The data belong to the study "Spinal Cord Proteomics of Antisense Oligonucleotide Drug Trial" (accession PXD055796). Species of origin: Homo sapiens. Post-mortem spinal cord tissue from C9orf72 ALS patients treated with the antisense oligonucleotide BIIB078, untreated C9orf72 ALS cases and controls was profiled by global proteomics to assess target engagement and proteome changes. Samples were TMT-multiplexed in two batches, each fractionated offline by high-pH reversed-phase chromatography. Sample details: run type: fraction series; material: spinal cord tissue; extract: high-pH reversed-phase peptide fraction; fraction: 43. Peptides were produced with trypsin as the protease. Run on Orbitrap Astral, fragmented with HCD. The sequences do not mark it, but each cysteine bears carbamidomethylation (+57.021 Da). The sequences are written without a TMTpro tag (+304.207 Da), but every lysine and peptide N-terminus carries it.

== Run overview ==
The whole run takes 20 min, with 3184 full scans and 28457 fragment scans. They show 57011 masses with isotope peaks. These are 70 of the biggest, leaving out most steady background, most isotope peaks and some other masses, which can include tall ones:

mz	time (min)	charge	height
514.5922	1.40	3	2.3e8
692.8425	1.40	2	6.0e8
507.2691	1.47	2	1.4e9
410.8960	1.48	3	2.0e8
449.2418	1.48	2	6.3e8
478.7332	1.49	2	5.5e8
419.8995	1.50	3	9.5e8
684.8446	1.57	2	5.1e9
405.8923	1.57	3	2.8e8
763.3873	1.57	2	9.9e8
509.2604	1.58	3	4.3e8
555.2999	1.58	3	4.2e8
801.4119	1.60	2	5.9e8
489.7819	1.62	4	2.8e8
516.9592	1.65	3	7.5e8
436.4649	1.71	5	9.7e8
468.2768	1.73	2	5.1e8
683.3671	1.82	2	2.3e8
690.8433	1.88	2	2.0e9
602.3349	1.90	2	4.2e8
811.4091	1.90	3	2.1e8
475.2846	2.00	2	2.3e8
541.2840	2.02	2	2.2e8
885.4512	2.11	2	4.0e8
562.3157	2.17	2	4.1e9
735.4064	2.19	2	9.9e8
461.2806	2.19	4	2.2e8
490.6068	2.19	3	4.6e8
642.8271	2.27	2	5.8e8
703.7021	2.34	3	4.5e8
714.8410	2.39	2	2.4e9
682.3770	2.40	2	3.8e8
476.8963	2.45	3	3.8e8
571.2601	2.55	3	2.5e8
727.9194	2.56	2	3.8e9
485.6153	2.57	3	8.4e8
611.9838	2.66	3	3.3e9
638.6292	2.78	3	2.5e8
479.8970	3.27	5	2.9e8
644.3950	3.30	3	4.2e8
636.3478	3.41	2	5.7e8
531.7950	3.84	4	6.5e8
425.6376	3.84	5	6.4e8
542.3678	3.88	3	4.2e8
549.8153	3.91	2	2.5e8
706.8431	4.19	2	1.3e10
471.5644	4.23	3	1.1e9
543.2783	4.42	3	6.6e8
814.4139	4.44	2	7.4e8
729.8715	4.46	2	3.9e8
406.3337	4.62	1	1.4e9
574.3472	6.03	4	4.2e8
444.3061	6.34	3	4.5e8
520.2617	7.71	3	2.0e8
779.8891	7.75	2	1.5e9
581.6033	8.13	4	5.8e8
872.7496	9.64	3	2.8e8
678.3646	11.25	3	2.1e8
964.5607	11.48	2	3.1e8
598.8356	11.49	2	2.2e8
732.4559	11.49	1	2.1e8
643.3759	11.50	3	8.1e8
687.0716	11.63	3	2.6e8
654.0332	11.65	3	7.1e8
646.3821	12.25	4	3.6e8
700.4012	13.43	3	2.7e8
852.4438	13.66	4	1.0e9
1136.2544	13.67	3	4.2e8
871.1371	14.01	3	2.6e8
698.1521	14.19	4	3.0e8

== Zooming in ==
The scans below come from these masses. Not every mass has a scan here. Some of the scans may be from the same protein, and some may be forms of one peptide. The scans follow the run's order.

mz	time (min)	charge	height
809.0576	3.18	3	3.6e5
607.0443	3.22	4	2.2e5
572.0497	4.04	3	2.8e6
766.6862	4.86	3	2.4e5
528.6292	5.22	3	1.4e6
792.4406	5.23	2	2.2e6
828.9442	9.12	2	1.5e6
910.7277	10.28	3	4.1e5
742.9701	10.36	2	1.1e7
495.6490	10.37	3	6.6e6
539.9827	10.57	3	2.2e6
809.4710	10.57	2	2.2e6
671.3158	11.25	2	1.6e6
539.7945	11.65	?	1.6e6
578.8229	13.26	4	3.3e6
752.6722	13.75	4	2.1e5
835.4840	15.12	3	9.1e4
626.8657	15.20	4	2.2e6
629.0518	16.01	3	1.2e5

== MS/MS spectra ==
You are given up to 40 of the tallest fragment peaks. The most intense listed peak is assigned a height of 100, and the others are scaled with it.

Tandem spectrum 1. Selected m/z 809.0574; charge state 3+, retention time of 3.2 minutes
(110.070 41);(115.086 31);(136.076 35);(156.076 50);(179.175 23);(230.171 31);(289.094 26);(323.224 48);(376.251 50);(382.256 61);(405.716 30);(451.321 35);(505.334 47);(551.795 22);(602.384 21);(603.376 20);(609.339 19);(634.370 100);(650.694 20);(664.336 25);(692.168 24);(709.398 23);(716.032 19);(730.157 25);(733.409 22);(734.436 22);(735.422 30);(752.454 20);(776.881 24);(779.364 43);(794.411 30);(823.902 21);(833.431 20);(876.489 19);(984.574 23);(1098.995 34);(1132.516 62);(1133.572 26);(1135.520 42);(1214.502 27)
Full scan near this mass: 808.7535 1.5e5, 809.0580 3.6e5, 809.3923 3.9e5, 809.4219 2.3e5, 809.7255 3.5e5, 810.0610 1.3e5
Peptide: ACGADSYEMEEDGVRK
Match probability: 90%
Runners-up: none in contention
Protein: Epidermal growth factor receptor (EGFR, P00533)
Peak identities:
(110.070 41) [unknown];(115.086 31) [unknown];(136.076 35) [immonium Y];(156.076 50) [unknown];(179.175 23) [unknown];(230.171 31) [unknown];(289.094 26) [internal CGA];(323.224 48) [unknown];(376.251 50) [b1];(382.256 61) [y4²⁺];(405.716 30) [unknown];(451.321 35) [y1];(505.334 47) [unknown];(551.795 22) [unknown];(602.384 21) [unknown];(603.376 20) [unknown];(609.339 19) [unknown];(634.370 100) [unknown];(650.694 20) [unknown];(664.336 25) [b4];(692.168 24) [unknown];(709.398 23) [unknown];(716.032 19) [unknown];(730.157 25) [unknown];(733.409 22) [unknown];(734.436 22) [unknown];(735.422 30) [unknown];(752.454 20) [unknown];(776.881 24) [unknown];(779.364 43) [b5];(794.411 30) [unknown];(823.902 21) [y11²⁺];(833.431 20) [unknown];(876.489 19) [unknown];(984.574 23) [unknown];(1098.995 34) [unknown];(1132.516 62) [unknown];(1133.572 26) [unknown];(1135.520 42) [unknown];(1214.502 27) [unknown]

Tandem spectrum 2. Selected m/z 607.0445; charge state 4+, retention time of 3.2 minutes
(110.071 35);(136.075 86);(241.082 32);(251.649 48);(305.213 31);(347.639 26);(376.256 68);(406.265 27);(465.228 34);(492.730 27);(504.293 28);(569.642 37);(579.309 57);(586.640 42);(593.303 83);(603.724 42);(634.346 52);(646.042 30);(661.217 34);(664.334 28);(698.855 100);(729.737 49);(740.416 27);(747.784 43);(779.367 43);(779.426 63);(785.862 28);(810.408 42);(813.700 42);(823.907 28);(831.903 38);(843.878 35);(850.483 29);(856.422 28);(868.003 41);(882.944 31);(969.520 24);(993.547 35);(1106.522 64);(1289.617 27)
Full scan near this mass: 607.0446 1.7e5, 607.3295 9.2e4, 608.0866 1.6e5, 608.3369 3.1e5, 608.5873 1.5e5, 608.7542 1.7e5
Same neutral mass as scan 1, in a different charge state and at about the same time. Shared peaks include scan 1's b1, b4, b5 and y11²⁺.
Peptide: ACGADSYEMEEDGVRK
Match probability: 90%
Runners-up: none in contention
Protein: Epidermal growth factor receptor (EGFR, P00533)
Peak identities:
(110.071 35) [unknown];(136.075 86) [immonium Y];(241.082 32) [unknown];(251.649 48) [unknown];(305.213 31) [whole tag];(347.639 26) [unknown];(376.256 68) [b1];(406.265 27) [unknown];(465.228 34) [unknown];(492.730 27) [unknown];(504.293 28) [y6²⁺];(569.642 37) [unknown];(579.309 57) [unknown];(586.640 42) [unknown];(593.303 83) [b3];(603.724 42) [unknown];(634.346 52) [y8²⁺];(646.042 30) [unknown];(661.217 34) [unknown];(664.334 28) [b4];(698.855 100) [y9²⁺];(729.737 49) [unknown];(740.416 27) [unknown];(747.784 43) [unknown];(779.367 43) [b5];(779.426 63) [unknown];(785.862 28) [unknown];(810.408 42) [unknown];(813.700 42) [unknown];(823.907 28) [y11²⁺];(831.903 38) [unknown];(843.878 35) [unknown];(850.483 29) [unknown];(856.422 28) [unknown];(868.003 41) [unknown];(882.944 31) [unknown];(969.520 24) [unknown];(993.547 35) [unknown];(1106.522 64) [unknown];(1289.617 27) [unknown]

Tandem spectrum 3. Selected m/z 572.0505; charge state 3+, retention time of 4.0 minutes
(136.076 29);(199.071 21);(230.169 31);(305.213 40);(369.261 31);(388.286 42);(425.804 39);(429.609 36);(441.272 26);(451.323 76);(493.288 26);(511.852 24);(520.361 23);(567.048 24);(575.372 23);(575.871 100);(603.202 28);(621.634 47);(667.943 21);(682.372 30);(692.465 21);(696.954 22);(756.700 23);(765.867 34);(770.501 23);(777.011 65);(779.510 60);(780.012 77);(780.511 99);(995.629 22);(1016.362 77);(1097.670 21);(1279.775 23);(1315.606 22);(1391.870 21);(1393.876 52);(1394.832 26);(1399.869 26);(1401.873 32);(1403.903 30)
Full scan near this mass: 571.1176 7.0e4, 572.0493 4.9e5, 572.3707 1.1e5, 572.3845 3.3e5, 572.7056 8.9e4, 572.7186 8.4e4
Peptide: KITAQIK
Match probability: 45%
Runners-up: KLTAQLK [45%]
The I/L forms fit the peaks equally well.
Protein: Prolyl endopeptidase-like (PREPL, Q4J6C6) (or a close relative)
Peak identities, taking the likeliest candidate:
(136.076 29) [unknown];(199.071 21) [unknown];(230.169 31) [unknown];(305.213 40) [whole tag];(369.261 31) [b1²⁺];(388.286 42) [unknown];(425.804 39) [b2²⁺];(429.609 36) [unknown];(441.272 26) [unknown];(451.323 76) [y1];(493.288 26) [unknown];(511.852 24) [b4²⁺];(520.361 23) [unknown];(567.048 24) [unknown];(575.372 23) [unknown];(575.871 100) [b5²⁺];(603.202 28) [unknown];(621.634 47) [unknown];(667.943 21) [unknown];(682.372 30) [unknown];(692.465 21) [y3];(696.954 22) [unknown];(756.700 23) [unknown];(765.867 34) [unknown];(770.501 23) [unknown];(777.011 65) [unknown];(779.510 60) [unknown];(780.012 77) [unknown];(780.511 99) [unknown];(995.629 22) [unknown];(1016.362 77) [unknown];(1097.670 21) [unknown];(1279.775 23) [unknown];(1315.606 22) [unknown];(1391.870 21) [unknown];(1393.876 52) [unknown];(1394.832 26) [unknown];(1399.869 26) [unknown];(1401.873 32) [unknown];(1403.903 30) [unknown]

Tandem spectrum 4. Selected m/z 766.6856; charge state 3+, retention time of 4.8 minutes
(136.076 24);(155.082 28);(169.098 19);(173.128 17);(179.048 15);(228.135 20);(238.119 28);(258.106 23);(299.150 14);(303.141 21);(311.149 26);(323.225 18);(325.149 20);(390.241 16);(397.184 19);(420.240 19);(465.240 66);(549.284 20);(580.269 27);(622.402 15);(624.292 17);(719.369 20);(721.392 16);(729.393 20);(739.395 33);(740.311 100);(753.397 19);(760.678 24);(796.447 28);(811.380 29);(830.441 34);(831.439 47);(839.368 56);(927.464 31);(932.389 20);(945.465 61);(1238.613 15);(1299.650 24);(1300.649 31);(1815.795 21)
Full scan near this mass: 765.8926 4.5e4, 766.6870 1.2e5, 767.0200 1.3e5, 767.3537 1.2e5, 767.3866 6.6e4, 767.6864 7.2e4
Peptide: CN(deam)CVCPGTVDTPSLQER
Match probability: 99%
Runners-up: none in contention
Protein: Dehydrogenase/reductase SDR family member 6 (BDH2, Q9BUT1)
Peak identities:
(136.076 24) [unknown];(155.082 28) [internal PG];(169.098 19) [unknown];(173.128 17) [unknown];(179.048 15) [unknown];(228.135 20) [unknown];(238.119 28) [unknown];(258.106 23) [internal QE];(299.150 14) [unknown];(303.141 21) [unknown];(311.149 26) [unknown];(323.225 18) [unknown];(325.149 20) [unknown];(390.241 16) [unknown];(397.184 19) [unknown];(420.240 19) [unknown];(465.240 66) [b1];(549.284 20) [unknown];(580.269 27) [b2];(622.402 15) [unknown];(624.292 17) [unknown];(719.369 20) [unknown];(721.392 16) [unknown];(729.393 20) [y6];(739.395 33) [unknown];(740.311 100) [b3];(753.397 19) [unknown];(760.678 24) [prec-H2O³⁺];(796.447 28) [unknown];(811.380 29) [a4];(830.441 34) [y7];(831.439 47) [unknown];(839.368 56) [b4];(927.464 31) [y8-H2O];(932.389 20) [unknown];(945.465 61) [y8];(1238.613 15) [unknown];(1299.650 24) [y12];(1300.649 31) [y12 13C];(1815.795 21) [y16-H2O]

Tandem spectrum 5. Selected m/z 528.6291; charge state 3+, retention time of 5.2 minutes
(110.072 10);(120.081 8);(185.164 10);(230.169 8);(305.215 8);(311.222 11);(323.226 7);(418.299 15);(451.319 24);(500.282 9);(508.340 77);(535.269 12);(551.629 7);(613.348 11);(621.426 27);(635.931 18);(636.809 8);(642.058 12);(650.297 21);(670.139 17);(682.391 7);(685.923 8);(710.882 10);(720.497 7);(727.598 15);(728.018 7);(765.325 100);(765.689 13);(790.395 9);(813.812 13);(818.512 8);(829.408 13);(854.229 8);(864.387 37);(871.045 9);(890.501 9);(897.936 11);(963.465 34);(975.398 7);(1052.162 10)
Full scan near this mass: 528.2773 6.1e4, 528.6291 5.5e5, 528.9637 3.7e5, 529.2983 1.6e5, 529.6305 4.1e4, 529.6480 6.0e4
Peptide: DDDDVVIGK
Match probability: 99%
Runners-up: none in contention
Protein: Actin-related protein 2/3 complex subunit 2 (ARPC2, O15144)
Peak identities:
(110.072 10) [unknown];(120.081 8) [unknown];(185.164 10) [unknown];(230.169 8) [unknown];(305.215 8) [whole tag];(311.222 11) [y3²⁺];(323.226 7) [unknown];(418.299 15) [unknown];(451.319 24) [y1];(500.282 9) [unknown];(508.340 77) [y2];(535.269 12) [b2];(551.629 7) [unknown];(613.348 11) [unknown];(621.426 27) [y3];(635.931 18) [unknown];(636.809 8) [unknown];(642.058 12) [unknown];(650.297 21) [b3];(670.139 17) [unknown];(682.391 7) [unknown];(685.923 8) [unknown];(710.882 10) [unknown];(720.497 7) [y4];(727.598 15) [unknown];(728.018 7) [unknown];(765.325 100) [b4];(765.689 13) [unknown];(790.395 9) [unknown];(813.812 13) [unknown];(818.512 8) [unknown];(829.408 13) [unknown];(854.229 8) [unknown];(864.387 37) [b5];(871.045 9) [unknown];(890.501 9) [unknown];(897.936 11) [unknown];(963.465 34) [b6];(975.398 7) [unknown];(1052.162 10) [unknown]

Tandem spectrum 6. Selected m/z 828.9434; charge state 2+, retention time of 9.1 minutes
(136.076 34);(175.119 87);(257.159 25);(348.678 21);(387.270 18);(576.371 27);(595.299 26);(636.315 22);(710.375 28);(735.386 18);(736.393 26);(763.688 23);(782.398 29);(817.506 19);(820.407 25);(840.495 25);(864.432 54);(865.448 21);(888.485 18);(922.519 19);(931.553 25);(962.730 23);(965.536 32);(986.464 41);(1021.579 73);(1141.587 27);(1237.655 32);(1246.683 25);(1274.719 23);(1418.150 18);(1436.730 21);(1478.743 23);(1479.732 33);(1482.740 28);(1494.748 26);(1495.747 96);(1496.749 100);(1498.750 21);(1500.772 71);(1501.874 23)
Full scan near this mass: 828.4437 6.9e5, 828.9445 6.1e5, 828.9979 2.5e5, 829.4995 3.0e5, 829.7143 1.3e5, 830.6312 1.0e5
Peptide: DTDVEYLEIVR picked at isotope +1
Match probability: 99%
Runners-up: none in contention
Protein: Leucine-rich glioma-inactivated protein 1 (LGI1, O95970)
Peak identities:
(136.076 34) [immonium Y];(175.119 87) [y1];(257.159 25) [y2-NH3];(348.678 21) [unknown];(387.270 18) [y3];(576.371 27) [unknown];(595.299 26) [unknown];(636.315 22) [b3];(710.375 28) [unknown];(735.386 18) [b4];(736.393 26) [b4 13C];(763.688 23) [unknown];(782.398 29) [unknown];(817.506 19) [unknown];(820.407 25) [unknown];(840.495 25) [unknown];(864.432 54) [b5];(865.448 21) [unknown];(888.485 18) [unknown];(922.519 19) [unknown];(931.553 25) [unknown];(962.730 23) [unknown];(965.536 32) [unknown];(986.464 41) [unknown];(1021.579 73) [unknown];(1141.587 27) [unknown];(1237.655 32) [unknown];(1246.683 25) [unknown];(1274.719 23) [unknown];(1418.150 18) [unknown];(1436.730 21) [unknown];(1478.743 23) [unknown];(1479.732 33) [unknown];(1482.740 28) [unknown];(1494.748 26) [unknown];(1495.747 96) [unknown];(1496.749 100) [unknown];(1498.750 21) [unknown];(1500.772 71) [unknown];(1501.874 23) [unknown]

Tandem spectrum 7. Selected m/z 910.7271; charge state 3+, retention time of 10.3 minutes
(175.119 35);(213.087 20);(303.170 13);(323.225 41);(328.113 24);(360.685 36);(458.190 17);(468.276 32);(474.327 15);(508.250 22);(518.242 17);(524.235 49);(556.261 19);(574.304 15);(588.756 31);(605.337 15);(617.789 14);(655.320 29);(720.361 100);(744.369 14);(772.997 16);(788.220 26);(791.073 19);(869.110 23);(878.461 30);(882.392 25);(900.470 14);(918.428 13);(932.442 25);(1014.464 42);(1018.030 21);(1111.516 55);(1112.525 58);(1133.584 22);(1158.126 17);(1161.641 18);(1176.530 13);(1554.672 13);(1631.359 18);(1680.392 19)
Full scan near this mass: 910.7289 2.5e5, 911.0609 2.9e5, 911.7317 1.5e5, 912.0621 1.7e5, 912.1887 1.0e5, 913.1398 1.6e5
Peptide: YHDPDDEPDCAPPFDFAFDR
Match probability: 99%
Runners-up: none in contention
Protein: Mitogen-activated protein kinase 7 (MAPK7, Q13164)
Peak identities:
(175.119 35) [y1];(213.087 20) [internal DP];(303.170 13) [b2²⁺];(323.225 41) [unknown];(328.113 24) [internal DPD];(360.685 36) [b3²⁺];(458.190 17) [unknown];(468.276 32) [b1];(474.327 15) [unknown];(508.250 22) [y4];(518.242 17) [unknown];(524.235 49) [b6²⁺];(556.261 19) [y9²⁺];(574.304 15) [unknown];(588.756 31) [b7²⁺];(605.337 15) [b2];(617.789 14) [unknown];(655.320 29) [y5];(720.361 100) [b3];(744.369 14) [unknown];(772.997 16) [unknown];(788.220 26) [unknown];(791.073 19) [unknown];(869.110 23) [unknown];(878.461 30) [unknown];(882.392 25) [unknown];(900.470 14) [unknown];(918.428 13) [unknown];(932.442 25) [b5];(1014.464 42) [y8];(1018.030 21) [unknown];(1111.516 55) [y9];(1112.525 58) [y9 13C];(1133.584 22) [unknown];(1158.126 17) [unknown];(1161.641 18) [unknown];(1176.530 13) [b7];(1554.672 13) [y13];(1631.359 18) [unknown];(1680.392 19) [unknown]

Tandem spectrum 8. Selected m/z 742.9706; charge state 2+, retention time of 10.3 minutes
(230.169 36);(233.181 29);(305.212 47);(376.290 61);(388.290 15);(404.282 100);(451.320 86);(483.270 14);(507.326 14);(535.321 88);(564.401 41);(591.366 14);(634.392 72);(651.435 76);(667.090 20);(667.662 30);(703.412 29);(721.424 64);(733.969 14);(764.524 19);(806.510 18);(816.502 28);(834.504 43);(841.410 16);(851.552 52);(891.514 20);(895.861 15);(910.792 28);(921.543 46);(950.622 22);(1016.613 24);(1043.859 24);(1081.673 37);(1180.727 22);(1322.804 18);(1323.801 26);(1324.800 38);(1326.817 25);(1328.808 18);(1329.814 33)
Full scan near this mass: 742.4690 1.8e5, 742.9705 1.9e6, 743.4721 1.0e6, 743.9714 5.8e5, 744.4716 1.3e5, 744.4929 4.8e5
Peptide: VMVSISLK
Match probability: 99%
Runners-up: none in contention
Protein: Actin-related protein 2/3 complex subunit 2 (ARPC2, O15144)
Peak identities:
(230.169 36) [unknown];(233.181 29) [unknown];(305.212 47) [whole tag];(376.290 61) [a1];(388.290 15) [unknown];(404.282 100) [b1];(451.320 86) [y1];(483.270 14) [unknown];(507.326 14) [a2];(535.321 88) [b2];(564.401 41) [y2];(591.366 14) [unknown];(634.392 72) [b3];(651.435 76) [y3];(667.090 20) [unknown];(667.662 30) [unknown];(703.412 29) [b4-H2O];(721.424 64) [b4];(733.969 14) [prec-H2O²⁺];(764.524 19) [y4];(806.510 18) [a5];(816.502 28) [b5-H2O];(834.504 43) [b5];(841.410 16) [unknown];(851.552 52) [y5];(891.514 20) [unknown];(895.861 15) [unknown];(910.792 28) [unknown];(921.543 46) [b6];(950.622 22) [y6];(1016.613 24) [b7-H2O];(1043.859 24) [unknown];(1081.673 37) [y7];(1180.727 22) [unknown];(1322.804 18) [unknown];(1323.801 26) [unknown];(1324.800 38) [unknown];(1326.817 25) [unknown];(1328.808 18) [unknown];(1329.814 33) [unknown]

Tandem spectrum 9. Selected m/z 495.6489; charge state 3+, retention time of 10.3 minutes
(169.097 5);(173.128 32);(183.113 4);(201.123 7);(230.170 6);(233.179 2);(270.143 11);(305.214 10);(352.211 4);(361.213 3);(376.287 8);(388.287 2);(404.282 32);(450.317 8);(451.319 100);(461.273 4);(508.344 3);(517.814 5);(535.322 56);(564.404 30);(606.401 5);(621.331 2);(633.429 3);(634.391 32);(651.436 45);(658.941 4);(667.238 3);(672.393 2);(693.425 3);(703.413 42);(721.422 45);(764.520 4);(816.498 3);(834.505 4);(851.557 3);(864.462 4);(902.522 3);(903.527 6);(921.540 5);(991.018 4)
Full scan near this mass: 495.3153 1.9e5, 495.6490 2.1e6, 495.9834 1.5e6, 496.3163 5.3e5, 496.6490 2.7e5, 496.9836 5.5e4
The same neutral mass as scan 8, at another charge and at about the same time. Recurring here: scan 8's b4, b5, b6, y1, y2, y3, y4 and y5.
Peptide: VMVSISLK
Match probability: 99%
Runners-up: none in contention
Protein: Actin-related protein 2/3 complex subunit 2 (ARPC2, O15144)
Peak identities:
(169.097 5) [unknown];(173.128 32) [internal SI-CO];(183.113 4) [internal SI-H2O];(201.123 7) [internal SI];(230.170 6) [unknown];(233.179 2) [unknown];(270.143 11) [unknown];(305.214 10) [whole tag];(352.211 4) [unknown];(361.213 3) [unknown];(376.287 8) [a1];(388.287 2) [unknown];(404.282 32) [b1];(450.317 8) [unknown];(451.319 100) [y1];(461.273 4) [unknown];(508.344 3) [unknown];(517.814 5) [unknown];(535.322 56) [b2];(564.404 30) [y2];(606.401 5) [a3];(621.331 2) [unknown];(633.429 3) [y3-H2O];(634.391 32) [b3];(651.436 45) [y3];(658.941 4) [unknown];(667.238 3) [unknown];(672.393 2) [unknown];(693.425 3) [a4];(703.413 42) [b4-H2O];(721.422 45) [b4];(764.520 4) [y4];(816.498 3) [b5-H2O];(834.505 4) [b5];(851.557 3) [y5];(864.462 4) [unknown];(902.522 3) [unknown];(903.527 6) [b6-H2O];(921.540 5) [b6];(991.018 4) [unknown]

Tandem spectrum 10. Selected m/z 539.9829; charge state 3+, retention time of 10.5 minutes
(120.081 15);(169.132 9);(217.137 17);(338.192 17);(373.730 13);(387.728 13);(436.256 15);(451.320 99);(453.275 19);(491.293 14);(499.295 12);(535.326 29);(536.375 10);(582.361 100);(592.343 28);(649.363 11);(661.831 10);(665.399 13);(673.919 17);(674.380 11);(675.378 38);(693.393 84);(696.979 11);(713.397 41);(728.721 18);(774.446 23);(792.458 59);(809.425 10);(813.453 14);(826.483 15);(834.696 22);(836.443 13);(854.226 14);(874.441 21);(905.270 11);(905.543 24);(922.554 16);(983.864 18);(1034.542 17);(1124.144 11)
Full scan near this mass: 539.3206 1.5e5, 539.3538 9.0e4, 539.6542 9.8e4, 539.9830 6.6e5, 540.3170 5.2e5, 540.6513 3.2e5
Peptide: MVGTVIMMK
Match probability: 99%
Runners-up: none in contention
Protein: Visinin-like protein 1 (VSNL1, P62760)
Peak identities:
(120.081 15) [unknown];(169.132 9) [unknown];(217.137 17) [unknown];(338.192 17) [unknown];(373.730 13) [unknown];(387.728 13) [unknown];(436.256 15) [b1];(451.320 99) [y1];(453.275 19) [unknown];(491.293 14) [unknown];(499.295 12) [unknown];(535.326 29) [b2];(536.375 10) [unknown];(582.361 100) [y2];(592.343 28) [b3];(649.363 11) [unknown];(661.831 10) [unknown];(665.399 13) [a4];(673.919 17) [unknown];(674.380 11) [unknown];(675.378 38) [b4-H2O];(693.393 84) [b4];(696.979 11) [unknown];(713.397 41) [y3];(728.721 18) [unknown];(774.446 23) [b5-H2O];(792.458 59) [b5];(809.425 10) [unknown];(813.453 14) [unknown];(826.483 15) [y4];(834.696 22) [unknown];(836.443 13) [unknown];(854.226 14) [unknown];(874.441 21) [unknown];(905.270 11) [unknown];(905.543 24) [b6];(922.554 16) [unknown];(983.864 18) [unknown];(1034.542 17) [unknown];(1124.144 11) [unknown]

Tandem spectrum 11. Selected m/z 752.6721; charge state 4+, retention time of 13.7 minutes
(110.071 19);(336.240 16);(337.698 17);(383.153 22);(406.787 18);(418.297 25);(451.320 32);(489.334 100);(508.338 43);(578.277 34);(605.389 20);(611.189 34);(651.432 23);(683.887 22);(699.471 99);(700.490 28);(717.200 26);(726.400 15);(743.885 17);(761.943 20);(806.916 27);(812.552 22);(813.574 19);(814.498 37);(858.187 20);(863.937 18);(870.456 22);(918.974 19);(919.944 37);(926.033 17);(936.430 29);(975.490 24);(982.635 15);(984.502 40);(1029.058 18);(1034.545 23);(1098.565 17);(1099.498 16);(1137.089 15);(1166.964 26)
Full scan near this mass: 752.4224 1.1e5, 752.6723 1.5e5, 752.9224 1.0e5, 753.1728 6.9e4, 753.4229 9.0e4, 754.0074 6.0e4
Peptide: LAPLIQVIQDCSHLYHYTVK picked at isotope +1
Match probability: 99%
Runners-up: none in contention
Protein: Huntingtin-interacting protein 1-related protein (HIP1R, O75146)
Peak identities:
(110.071 19) [immonium H];(336.240 16) [unknown];(337.698 17) [unknown];(383.153 22) [unknown];(406.787 18) [unknown];(418.297 25) [b1];(451.320 32) [y1];(489.334 100) [b2];(508.338 43) [unknown];(578.277 34) [unknown];(605.389 20) [unknown];(611.189 34) [unknown];(651.432 23) [y3];(683.887 22) [unknown];(699.471 99) [b4];(700.490 28) [unknown];(717.200 26) [unknown];(726.400 15) [y9²⁺];(743.885 17) [unknown];(761.943 20) [unknown];(806.916 27) [unknown];(812.552 22) [b5];(813.574 19) [unknown];(814.498 37) [y4];(858.187 20) [unknown];(863.937 18) [y11²⁺];(870.456 22) [unknown];(918.974 19) [unknown];(919.944 37) [unknown];(926.033 17) [unknown];(936.430 29) [unknown];(975.490 24) [y13-H2O²⁺];(982.635 15) [unknown];(984.502 40) [y13²⁺];(1029.058 18) [unknown];(1034.545 23) [unknown];(1098.565 17) [unknown];(1099.498 16) [unknown];(1137.089 15) [unknown];(1166.964 26) [unknown]

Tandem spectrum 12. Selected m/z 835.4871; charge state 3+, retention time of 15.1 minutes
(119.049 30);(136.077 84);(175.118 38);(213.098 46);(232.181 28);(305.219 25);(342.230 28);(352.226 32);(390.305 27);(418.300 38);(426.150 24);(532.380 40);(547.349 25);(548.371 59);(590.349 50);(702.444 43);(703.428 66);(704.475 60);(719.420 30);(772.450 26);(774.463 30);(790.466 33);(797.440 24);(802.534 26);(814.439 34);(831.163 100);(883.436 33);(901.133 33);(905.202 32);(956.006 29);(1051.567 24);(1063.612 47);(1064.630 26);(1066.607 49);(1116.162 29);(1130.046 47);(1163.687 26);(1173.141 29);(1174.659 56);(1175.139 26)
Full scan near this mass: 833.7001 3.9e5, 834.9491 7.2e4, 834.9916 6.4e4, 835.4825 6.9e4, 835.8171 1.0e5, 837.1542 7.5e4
Peptide: LGDLSYLIYVFPDRPK
Match probability: 99%
Runners-up: none in contention
Protein: Signal transducer and activator of transcription 5A (STAT5A, P42229)
Peak identities:
(119.049 30) [unknown];(136.077 84) [immonium Y];(175.118 38) [unknown];(213.098 46) [unknown];(232.181 28) [unknown];(305.219 25) [unknown];(342.230 28) [unknown];(352.226 32) [unknown];(390.305 27) [a1];(418.300 38) [b1];(426.150 24) [unknown];(532.380 40) [unknown];(547.349 25) [unknown];(548.371 59) [y2];(590.349 50) [b3];(702.444 43) [unknown];(703.428 66) [b4];(704.475 60) [y3];(719.420 30) [unknown];(772.450 26) [b5-H2O];(774.463 30) [unknown];(790.466 33) [b5];(797.440 24) [unknown];(802.534 26) [unknown];(814.439 34) [unknown];(831.163 100) [unknown];(883.436 33) [unknown];(901.133 33) [unknown];(905.202 32) [unknown];(956.006 29) [unknown];(1051.567 24) [unknown];(1063.612 47) [y6];(1064.630 26) [unknown];(1066.607 49) [b7];(1116.162 29) [unknown];(1130.046 47) [unknown];(1163.687 26) [unknown];(1173.141 29) [unknown];(1174.659 56) [unknown];(1175.139 26) [unknown]

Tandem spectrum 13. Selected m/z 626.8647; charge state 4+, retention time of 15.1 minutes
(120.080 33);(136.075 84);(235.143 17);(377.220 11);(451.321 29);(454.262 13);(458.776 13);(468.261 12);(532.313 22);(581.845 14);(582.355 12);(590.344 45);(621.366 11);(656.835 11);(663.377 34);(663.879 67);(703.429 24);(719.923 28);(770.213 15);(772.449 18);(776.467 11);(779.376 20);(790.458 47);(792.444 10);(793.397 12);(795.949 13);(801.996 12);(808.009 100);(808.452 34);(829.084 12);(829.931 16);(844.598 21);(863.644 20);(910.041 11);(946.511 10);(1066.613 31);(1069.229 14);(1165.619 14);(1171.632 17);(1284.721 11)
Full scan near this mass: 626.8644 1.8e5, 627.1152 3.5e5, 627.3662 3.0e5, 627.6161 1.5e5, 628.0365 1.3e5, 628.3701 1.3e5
The same neutral mass as scan 12, at another charge and at about the same time. Recurring here: scan 12's b3, b4, b5 and b7.
Peptide: LGDLSYLIYVFPDRPK
Match probability: 99%
Runners-up: none in contention
Protein: Signal transducer and activator of transcription 5A (STAT5A, P42229)
Peak identities:
(120.080 33) [immonium F];(136.075 84) [immonium Y];(235.143 17) [unknown];(377.220 11) [unknown];(451.321 29) [y1];(454.262 13) [unknown];(458.776 13) [y5²⁺];(468.261 12) [unknown];(532.313 22) [y6²⁺];(581.845 14) [y7²⁺];(582.355 12) [unknown];(590.344 45) [b3];(621.366 11) [unknown];(656.835 11) [unknown];(663.377 34) [y8²⁺];(663.879 67) [unknown];(703.429 24) [b4];(719.923 28) [y9²⁺];(770.213 15) [unknown];(772.449 18) [b5-H2O];(776.467 11) [y10²⁺];(779.376 20) [unknown];(790.458 47) [b5];(792.444 10) [unknown];(793.397 12) [unknown];(795.949 13) [unknown];(801.996 12) [unknown];(808.009 100) [unknown];(808.452 34) [unknown];(829.084 12) [unknown];(829.931 16) [unknown];(844.598 21) [unknown];(863.644 20) [unknown];(910.041 11) [unknown];(946.511 10) [unknown];(1066.613 31) [b7];(1069.229 14) [unknown];(1165.619 14) [unknown];(1171.632 17) [unknown];(1284.721 11) [unknown]

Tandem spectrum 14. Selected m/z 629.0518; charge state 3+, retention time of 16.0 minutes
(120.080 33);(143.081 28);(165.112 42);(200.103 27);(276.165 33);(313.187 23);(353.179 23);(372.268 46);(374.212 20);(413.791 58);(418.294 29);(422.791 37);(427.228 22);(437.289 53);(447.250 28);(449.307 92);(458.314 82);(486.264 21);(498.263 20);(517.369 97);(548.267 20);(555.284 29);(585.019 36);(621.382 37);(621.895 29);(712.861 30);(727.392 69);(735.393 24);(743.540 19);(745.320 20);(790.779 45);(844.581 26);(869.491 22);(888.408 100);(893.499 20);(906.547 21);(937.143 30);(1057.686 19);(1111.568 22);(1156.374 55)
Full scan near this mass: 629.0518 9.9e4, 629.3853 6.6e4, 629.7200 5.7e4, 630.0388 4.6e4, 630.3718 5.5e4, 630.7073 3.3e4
Peptide: VIILTAAAQGIGQAAAL
Match probability: 75%
Runners-up: none in contention
Protein: Dehydrogenase/reductase SDR family member 6 (BDH2, Q9BUT1), if the peptide is right
Peak identities:
(120.080 33) [unknown];(143.081 28) [unknown];(165.112 42) [unknown];(200.103 27) [unknown];(276.165 33) [unknown];(313.187 23) [unknown];(353.179 23) [unknown];(372.268 46) [unknown];(374.212 20) [unknown];(413.791 58) [unknown];(418.294 29) [unknown];(422.791 37) [unknown];(427.228 22) [unknown];(437.289 53) [unknown];(447.250 28) [unknown];(449.307 92) [unknown];(458.314 82) [unknown];(486.264 21) [unknown];(498.263 20) [unknown];(517.369 97) [b2];(548.267 20) [unknown];(555.284 29) [unknown];(585.019 36) [unknown];(621.382 37) [unknown];(621.895 29) [unknown];(712.861 30) [unknown];(727.392 69) [unknown];(735.393 24) [unknown];(743.540 19) [b4];(745.320 20) [unknown];(790.779 45) [unknown];(844.581 26) [b5];(869.491 22) [unknown];(888.408 100) [unknown];(893.499 20) [unknown];(906.547 21) [unknown];(937.143 30) [unknown];(1057.686 19) [b8];(1111.568 22) [unknown];(1156.374 55) [unknown]

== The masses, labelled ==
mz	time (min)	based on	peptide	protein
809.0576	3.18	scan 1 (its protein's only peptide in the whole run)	ACGADSYEMEEDGVRK	EGFR (rests on one peptide)
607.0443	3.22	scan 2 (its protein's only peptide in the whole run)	ACGADSYEMEEDGVRK	EGFR (rests on one peptide)
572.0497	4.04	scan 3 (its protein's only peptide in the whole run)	KITAQIK (I or L uncertain)	PREPL (or a close relative) (rests on one peptide)
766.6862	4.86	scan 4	CN(deam)CVCPGTVDTPSLQER	BDH2
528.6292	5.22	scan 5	DDDDVVIGK	ARPC2
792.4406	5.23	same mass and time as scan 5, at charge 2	DDDDVVIGK	ARPC2
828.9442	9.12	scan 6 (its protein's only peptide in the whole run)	DTDVEYLEIVR picked at isotope +1	LGI1 (rests on one peptide)
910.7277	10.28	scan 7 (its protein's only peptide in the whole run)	YHDPDDEPDCAPPFDFAFDR	MAPK7 (rests on one peptide)
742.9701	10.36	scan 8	VMVSISLK	ARPC2
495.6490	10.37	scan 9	VMVSISLK	ARPC2
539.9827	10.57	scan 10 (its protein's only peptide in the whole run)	MVGTVIMMK	VSNL1 (rests on one peptide)
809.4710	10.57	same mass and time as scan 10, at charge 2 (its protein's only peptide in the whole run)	MVGTVIMMK	VSNL1 (rests on one peptide)
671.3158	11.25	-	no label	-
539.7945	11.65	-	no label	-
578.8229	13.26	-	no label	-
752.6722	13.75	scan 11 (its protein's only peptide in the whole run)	LAPLIQVIQDCSHLYHYTVK picked at isotope +1	HIP1R (rests on one peptide)
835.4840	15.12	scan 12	LGDLSYLIYVFPDRPK	STAT5A
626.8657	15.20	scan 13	LGDLSYLIYVFPDRPK	STAT5A
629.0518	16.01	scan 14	VIILTAAAQGIGQAAAL (uncertain)	BDH2, if the peptide is right

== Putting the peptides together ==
- Scans 5, 8 and 9: 2 peptides of Actin-related protein 2/3 complex subunit 2 (ARPC2, O15144). These scans cover residues 55-62 and 171-179 of its 300 residues.